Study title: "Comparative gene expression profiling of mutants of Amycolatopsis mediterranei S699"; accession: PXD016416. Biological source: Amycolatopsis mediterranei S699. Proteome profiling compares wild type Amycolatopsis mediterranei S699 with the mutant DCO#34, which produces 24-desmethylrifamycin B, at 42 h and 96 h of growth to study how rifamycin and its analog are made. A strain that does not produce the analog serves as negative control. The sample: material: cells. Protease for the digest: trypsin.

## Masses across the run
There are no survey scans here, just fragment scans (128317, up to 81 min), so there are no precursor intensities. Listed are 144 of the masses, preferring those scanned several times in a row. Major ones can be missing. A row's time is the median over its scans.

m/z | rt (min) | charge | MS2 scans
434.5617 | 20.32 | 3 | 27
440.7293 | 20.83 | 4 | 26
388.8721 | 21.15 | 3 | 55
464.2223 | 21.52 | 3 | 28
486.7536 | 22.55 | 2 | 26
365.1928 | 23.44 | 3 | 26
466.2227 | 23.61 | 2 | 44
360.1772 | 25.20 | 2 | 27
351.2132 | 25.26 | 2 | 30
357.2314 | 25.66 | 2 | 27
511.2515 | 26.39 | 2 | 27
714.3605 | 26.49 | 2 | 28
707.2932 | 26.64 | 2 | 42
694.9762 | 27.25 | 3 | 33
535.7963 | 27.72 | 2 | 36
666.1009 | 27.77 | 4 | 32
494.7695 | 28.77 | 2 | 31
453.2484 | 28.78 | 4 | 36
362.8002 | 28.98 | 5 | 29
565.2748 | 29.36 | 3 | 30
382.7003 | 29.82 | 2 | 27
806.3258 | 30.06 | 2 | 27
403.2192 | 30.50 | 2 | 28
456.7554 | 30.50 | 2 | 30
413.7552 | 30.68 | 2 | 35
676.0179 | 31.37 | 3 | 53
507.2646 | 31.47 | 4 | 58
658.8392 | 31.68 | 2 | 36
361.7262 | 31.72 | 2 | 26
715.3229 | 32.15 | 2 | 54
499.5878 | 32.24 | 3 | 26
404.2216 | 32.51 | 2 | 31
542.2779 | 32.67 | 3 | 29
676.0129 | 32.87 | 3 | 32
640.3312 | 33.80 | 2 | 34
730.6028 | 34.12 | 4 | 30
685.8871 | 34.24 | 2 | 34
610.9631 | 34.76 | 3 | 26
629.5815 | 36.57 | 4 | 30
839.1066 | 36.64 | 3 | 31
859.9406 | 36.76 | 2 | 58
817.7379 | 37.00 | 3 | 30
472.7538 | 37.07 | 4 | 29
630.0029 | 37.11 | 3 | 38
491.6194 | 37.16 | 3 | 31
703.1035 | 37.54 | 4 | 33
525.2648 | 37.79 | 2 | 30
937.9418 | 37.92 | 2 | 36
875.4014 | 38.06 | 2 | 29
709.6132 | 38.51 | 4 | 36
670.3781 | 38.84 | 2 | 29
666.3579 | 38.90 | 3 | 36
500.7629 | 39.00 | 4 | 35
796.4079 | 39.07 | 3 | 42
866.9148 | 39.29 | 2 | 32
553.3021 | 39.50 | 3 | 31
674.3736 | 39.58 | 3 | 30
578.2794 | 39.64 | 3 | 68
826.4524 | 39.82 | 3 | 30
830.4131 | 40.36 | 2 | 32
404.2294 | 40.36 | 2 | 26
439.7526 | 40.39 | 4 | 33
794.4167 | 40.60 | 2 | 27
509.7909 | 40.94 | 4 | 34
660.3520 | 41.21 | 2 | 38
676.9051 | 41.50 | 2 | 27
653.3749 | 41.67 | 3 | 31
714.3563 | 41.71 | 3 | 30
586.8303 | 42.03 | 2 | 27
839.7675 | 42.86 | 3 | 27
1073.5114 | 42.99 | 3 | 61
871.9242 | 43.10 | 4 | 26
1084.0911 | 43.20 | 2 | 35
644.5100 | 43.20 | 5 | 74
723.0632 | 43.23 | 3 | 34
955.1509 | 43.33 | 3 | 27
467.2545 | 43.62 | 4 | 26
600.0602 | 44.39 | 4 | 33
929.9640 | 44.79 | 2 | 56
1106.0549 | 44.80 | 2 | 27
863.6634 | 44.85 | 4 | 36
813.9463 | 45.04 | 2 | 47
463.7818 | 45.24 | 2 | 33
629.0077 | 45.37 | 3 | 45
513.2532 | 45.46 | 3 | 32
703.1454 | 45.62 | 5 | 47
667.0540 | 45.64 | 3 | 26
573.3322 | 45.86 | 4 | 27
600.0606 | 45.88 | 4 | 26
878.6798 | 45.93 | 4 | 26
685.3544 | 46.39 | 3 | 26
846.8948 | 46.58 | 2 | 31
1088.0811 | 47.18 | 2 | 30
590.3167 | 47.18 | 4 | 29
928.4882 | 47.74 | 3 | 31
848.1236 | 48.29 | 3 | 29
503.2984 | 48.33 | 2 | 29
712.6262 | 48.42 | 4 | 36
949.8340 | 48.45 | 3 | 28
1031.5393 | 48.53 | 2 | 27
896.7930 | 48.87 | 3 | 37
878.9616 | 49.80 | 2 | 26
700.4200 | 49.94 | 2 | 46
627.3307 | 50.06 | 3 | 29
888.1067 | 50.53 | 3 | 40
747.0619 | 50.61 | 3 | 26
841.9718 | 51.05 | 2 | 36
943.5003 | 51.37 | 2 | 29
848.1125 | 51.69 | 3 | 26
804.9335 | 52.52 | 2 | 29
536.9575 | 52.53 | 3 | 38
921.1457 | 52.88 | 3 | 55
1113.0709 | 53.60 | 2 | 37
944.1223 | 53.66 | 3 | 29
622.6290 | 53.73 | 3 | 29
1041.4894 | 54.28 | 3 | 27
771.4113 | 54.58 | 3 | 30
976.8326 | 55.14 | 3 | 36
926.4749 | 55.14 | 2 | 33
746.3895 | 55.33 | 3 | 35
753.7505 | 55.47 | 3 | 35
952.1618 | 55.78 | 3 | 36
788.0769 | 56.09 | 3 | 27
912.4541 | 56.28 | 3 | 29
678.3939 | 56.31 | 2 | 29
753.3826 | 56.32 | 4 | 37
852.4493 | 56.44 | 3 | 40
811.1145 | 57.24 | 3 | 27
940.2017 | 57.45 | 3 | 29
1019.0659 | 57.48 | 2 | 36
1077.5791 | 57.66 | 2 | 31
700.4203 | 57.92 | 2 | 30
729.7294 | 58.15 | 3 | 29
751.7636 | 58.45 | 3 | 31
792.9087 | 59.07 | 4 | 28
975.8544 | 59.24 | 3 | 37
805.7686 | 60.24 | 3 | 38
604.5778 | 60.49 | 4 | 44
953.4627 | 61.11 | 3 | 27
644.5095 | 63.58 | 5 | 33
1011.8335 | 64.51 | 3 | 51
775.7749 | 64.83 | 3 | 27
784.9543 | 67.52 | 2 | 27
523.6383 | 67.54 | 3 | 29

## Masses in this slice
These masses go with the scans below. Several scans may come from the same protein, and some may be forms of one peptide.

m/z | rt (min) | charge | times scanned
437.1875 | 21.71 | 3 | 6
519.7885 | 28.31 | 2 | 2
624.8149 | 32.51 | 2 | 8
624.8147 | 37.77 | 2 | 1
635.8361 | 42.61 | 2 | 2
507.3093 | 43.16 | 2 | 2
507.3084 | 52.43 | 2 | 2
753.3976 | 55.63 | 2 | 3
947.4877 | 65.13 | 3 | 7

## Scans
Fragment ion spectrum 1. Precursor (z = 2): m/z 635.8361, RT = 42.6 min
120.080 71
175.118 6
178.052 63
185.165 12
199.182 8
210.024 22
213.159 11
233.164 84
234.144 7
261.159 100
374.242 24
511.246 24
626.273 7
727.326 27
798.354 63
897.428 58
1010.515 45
Rank 1: FLLVATDGGYSK [0.99]
Assigned peaks:
234.144,y2
511.246,y5
626.273,y6
727.326,y7
798.354,y8
897.428,y9
1010.515,y10
261.159,b2
374.242,b3
233.164,a2
185.165,LV-CO internal
213.159,LV internal
120.080,imm. F

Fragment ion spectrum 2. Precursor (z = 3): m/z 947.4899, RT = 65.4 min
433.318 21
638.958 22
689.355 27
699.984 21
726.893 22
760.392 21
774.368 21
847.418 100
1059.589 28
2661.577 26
Rank 1: EGDELVGAVLAAAEDDLLLVSAEGQSIR [0.60]
Assigned peaks:
689.355,y6
760.392,y7
847.418,y8
1059.589,y10

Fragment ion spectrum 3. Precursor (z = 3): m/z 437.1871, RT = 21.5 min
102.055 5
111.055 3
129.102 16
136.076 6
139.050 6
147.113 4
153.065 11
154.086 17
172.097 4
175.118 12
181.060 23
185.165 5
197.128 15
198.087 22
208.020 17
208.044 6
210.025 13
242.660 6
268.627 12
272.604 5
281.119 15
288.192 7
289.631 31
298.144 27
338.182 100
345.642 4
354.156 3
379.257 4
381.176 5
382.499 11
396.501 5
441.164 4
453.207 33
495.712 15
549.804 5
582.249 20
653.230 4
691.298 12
Rank 1: none found

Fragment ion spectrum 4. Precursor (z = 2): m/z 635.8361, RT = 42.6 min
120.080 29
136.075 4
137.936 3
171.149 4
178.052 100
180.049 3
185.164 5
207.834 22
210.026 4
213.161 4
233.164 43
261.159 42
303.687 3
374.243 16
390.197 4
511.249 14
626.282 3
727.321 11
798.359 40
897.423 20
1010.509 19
The same precursor as scan 1 and at about the same time. Recurring here: that scan's b2, b3, y5, y7, y8, y9 and y10.
Rank 1: FLLVATDGGYSK [0.99]
Assigned peaks:
511.249,y5
727.321,y7
798.359,y8
897.423,y9
1010.509,y10
261.159,b2
374.243,b3
233.164,a2
185.164,LV-CO internal
213.161,LV internal
120.080,imm. F
136.075,imm. Y

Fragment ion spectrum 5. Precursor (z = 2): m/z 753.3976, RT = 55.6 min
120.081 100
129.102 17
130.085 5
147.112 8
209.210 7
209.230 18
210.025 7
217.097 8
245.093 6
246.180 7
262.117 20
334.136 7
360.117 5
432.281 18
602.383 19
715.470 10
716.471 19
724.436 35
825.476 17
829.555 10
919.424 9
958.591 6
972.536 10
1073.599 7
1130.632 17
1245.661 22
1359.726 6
Rank 1: FNDGDELLGISVVK [0.90]
Assigned peaks:
147.112,y1
246.180,y2
432.281,y4
602.383,y6
715.470,y7
262.117,b2
129.102,y1-H2O
130.085,y1-NH3
245.093,b2-NH3
360.117,b3-NH3
120.081,imm. F

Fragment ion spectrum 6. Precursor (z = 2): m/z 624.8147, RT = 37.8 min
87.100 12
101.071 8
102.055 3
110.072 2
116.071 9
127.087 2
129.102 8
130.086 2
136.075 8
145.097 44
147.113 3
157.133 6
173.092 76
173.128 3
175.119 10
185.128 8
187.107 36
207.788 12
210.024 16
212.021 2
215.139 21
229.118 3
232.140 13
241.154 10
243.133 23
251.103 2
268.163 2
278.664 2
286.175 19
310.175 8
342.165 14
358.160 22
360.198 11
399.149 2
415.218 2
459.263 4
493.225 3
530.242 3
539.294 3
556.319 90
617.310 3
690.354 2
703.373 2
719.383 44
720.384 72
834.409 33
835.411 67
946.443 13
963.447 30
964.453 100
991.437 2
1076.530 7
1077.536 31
Rank 1: TAIEDYPVQGR [0.99]
Assigned peaks:
175.119,y1
232.140,y2
360.198,y3
459.263,y4
556.319,y5
278.664,y5++
719.383,y6
834.409,y7
963.447,y8
1076.530,y9
173.092,b2
286.175,b3
415.218,b4
530.242,b5
539.294,y5-NH3
268.163,b3-H2O
145.097,a2
157.133,AI-CO internal
185.128,AI internal
215.139,IE-CO internal
243.133,IE internal
358.160,IED internal
101.071,imm. Q
102.055,imm. E
136.075,imm. Y

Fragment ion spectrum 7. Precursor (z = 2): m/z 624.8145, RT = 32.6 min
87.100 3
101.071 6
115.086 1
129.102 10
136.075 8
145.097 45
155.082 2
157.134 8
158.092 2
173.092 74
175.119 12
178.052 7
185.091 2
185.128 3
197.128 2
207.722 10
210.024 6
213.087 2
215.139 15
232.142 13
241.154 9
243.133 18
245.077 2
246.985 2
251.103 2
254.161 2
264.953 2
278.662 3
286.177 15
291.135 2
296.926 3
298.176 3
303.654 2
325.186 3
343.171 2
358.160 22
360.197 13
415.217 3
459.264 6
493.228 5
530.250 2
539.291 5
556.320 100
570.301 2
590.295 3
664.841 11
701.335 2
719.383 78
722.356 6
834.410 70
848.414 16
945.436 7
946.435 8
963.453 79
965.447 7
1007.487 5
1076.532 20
Same precursor as scan 6, but 5 min earlier. Shared peaks include that scan's y3, y4, y5, y5++, y6, y7, y8 and y9.
Rank 1: TAIEDYPVQGR [0.99]
Assigned peaks:
175.119,y1
232.142,y2
360.197,y3
459.264,y4
556.320,y5
278.662,y5++
719.383,y6
834.410,y7
963.453,y8
1076.532,y9
173.092,b2
286.177,b3
415.217,b4
530.250,b5
158.092,y1-NH3
343.171,y3-NH3
539.291,y5-NH3
945.436,y8-H2O
946.435,y8-NH3
155.082,b2-H2O
145.097,a2
157.134,AI-CO internal
185.128,AI internal
197.128,PV internal
215.139,IE-CO internal
243.133,IE internal
245.077,ED internal
325.186,PVQ internal
358.160,IED internal
101.071,imm. Q
136.075,imm. Y

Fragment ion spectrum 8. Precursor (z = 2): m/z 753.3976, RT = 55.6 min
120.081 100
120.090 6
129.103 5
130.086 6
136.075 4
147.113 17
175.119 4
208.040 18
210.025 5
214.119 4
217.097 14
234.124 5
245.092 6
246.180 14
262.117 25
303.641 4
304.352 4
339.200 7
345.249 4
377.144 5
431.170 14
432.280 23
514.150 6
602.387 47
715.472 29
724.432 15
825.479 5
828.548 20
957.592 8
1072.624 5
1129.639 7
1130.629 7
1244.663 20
Same precursor as scan 5 and at about the same time. The peaks in common include that scan's b2, y1, y2, y4, y6 and y7.
Rank 1: FNDGDELLGISVVK [0.99]
Assigned peaks:
147.113,y1
246.180,y2
345.249,y3
432.280,y4
602.387,y6
715.472,y7
828.548,y8
957.592,y9
1072.624,y10
1129.639,y11
1244.663,y12
262.117,b2
377.144,b3
129.103,y1-H2O
130.086,y1-NH3
245.092,b2-NH3
234.124,a2
120.081,imm. F

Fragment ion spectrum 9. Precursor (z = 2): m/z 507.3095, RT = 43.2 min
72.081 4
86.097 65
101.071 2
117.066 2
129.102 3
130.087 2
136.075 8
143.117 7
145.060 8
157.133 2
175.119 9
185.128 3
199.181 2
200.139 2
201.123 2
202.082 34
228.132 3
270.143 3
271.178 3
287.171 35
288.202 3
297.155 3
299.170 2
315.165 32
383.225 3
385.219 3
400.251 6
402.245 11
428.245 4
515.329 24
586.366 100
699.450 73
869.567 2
Rank 1: SGGLIAINLR [0.99]
Assigned peaks:
175.119,y1
288.202,y2
402.245,y3
515.329,y4
586.366,y5
699.450,y6
145.060,b2
202.082,b3
315.165,b4
428.245,b5
271.178,y2-NH3
385.219,y3-NH3
297.155,b4-H2O
117.066,a2
287.171,a4
400.251,a5
157.133,IA-CO internal
185.128,IA internal
200.139,IN-CO internal
228.132,IN internal
299.170,AIN internal
86.097,imm. L/I

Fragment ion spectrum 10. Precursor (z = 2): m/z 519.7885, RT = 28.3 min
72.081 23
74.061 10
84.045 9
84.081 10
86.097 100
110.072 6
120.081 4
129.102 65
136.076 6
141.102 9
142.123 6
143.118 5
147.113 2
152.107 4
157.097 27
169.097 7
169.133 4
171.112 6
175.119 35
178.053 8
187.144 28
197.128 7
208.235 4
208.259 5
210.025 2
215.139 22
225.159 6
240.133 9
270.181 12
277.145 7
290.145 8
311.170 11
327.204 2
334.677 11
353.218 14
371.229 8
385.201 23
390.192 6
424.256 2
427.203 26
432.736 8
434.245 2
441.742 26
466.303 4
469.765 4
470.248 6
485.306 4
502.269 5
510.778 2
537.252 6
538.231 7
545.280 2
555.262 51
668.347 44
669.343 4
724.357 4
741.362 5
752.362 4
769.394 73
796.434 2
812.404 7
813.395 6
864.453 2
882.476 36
Rank 1: GVLTIQHDR [0.99]
Assigned peaks:
175.119,y1
290.145,y2
427.203,y3
555.262,y4
668.347,y5
334.677,y5++
769.394,y6
385.201,y6++
882.476,y7
441.742,y7++
157.097,b2
270.181,b3
371.229,b4
864.453,b8
432.736,b8++
537.252,y4-H2O
538.231,y4-NH3
752.362,y6-NH3
353.218,b4-H2O
466.303,b5-H2O
129.102,a2
510.778,prec-H2O++
187.144,LT-CO internal
197.128,LT-H2O internal
215.139,LT internal
72.081,imm. V
74.061,imm. T
84.045,imm. Q-NH3
86.097,imm. L/I
110.072,imm. H

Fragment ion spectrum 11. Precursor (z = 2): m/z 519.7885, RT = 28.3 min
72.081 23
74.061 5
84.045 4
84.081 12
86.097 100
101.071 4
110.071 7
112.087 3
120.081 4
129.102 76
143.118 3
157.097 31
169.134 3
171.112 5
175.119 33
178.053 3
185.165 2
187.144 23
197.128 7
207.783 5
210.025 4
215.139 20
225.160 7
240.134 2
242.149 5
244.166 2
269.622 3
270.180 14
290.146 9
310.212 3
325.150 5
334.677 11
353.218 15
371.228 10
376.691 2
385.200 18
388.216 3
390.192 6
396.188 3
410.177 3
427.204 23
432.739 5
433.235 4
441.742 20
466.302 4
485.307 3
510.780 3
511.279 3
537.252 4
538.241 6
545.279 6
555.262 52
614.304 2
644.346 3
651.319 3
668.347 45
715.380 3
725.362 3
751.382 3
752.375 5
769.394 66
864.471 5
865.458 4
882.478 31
The same precursor as scan 10 and at about the same time. Recurring here: scan 10's y3, y4, y5, y5++, y6, y6++, y7 and y7++.
Rank 1: GVLTIQHDR [0.99]
Assigned peaks:
175.119,y1
290.146,y2
427.204,y3
555.262,y4
668.347,y5
334.677,y5++
769.394,y6
385.200,y6++
882.478,y7
441.742,y7++
157.097,b2
270.180,b3
371.228,b4
410.177,y3-NH3
537.252,y4-H2O
538.241,y4-NH3
269.622,y4-NH3++
651.319,y5-NH3
751.382,y6-H2O
376.691,y6-NH3++
865.458,y7-NH3
353.218,b4-H2O
466.302,b5-H2O
129.102,a2
510.780,prec-H2O++
511.279,prec-NH3++
187.144,LT-CO internal
197.128,LT-H2O internal
215.139,LT internal
242.149,IQ internal
72.081,imm. V
74.061,imm. T
84.045,imm. Q-NH3
86.097,imm. L/I
101.071,imm. Q
110.071,imm. H
112.087,imm. R-NH3

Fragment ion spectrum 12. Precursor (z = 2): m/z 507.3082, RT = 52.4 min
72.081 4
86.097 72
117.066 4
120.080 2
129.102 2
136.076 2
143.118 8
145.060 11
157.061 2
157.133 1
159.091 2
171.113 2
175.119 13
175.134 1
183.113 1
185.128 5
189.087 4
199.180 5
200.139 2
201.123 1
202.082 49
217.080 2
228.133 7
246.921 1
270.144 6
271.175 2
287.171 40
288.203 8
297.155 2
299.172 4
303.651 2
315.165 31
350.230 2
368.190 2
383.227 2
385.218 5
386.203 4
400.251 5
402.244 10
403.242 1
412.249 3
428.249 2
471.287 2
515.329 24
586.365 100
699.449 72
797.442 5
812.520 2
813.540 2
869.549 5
Same precursor as scan 9, but 9 min later. Recurring here: that scan's b4, b5, y1, y2, y3, y4, y5 and y6.
Rank 1: SGGLIAINLR [0.99]
Assigned peaks:
175.119,y1
288.203,y2
402.244,y3
515.329,y4
586.365,y5
699.449,y6
350.230,y6++
869.549,y8
145.060,b2
202.082,b3
315.165,b4
428.249,b5
271.175,y2-NH3
385.218,y3-NH3
297.155,b4-H2O
117.066,a2
287.171,a4
400.251,a5
143.118,GL-CO internal
157.133,IA-CO internal
171.113,GL internal
185.128,IA internal
200.139,IN-CO internal
228.133,IN internal
299.172,AIN internal
86.097,imm. L/I

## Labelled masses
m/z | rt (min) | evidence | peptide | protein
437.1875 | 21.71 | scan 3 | unlabelled | -
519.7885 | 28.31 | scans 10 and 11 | GVLTIQHDR | gyrA
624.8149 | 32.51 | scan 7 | TAIEDYPVQGR | gyrA
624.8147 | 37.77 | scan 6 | TAIEDYPVQGR | gyrA
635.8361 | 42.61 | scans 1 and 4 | FLLVATDGGYSK | gyrA
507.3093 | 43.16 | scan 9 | SGGLIAINLR | gyrA
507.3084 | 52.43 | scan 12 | SGGLIAINLR | gyrA
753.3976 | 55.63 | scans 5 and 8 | FNDGDELLGISVVK | gyrA
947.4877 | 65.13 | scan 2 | EGDELVGAVLAAAEDDLLLVSAEGQSIR (uncertain) | gyrA, if the peptide is right

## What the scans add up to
- Scans 1, 4, 5, 6, 7, 8, 9, 10, 11 and 12: 5 peptides of DNA gyrase subunit A (gyrA, A0A9R0NQ08). These scans cover residues 644-653, 704-717, 721-732, 734-744 and 748-756 of its 845 residues. Scan 2 may belong here too.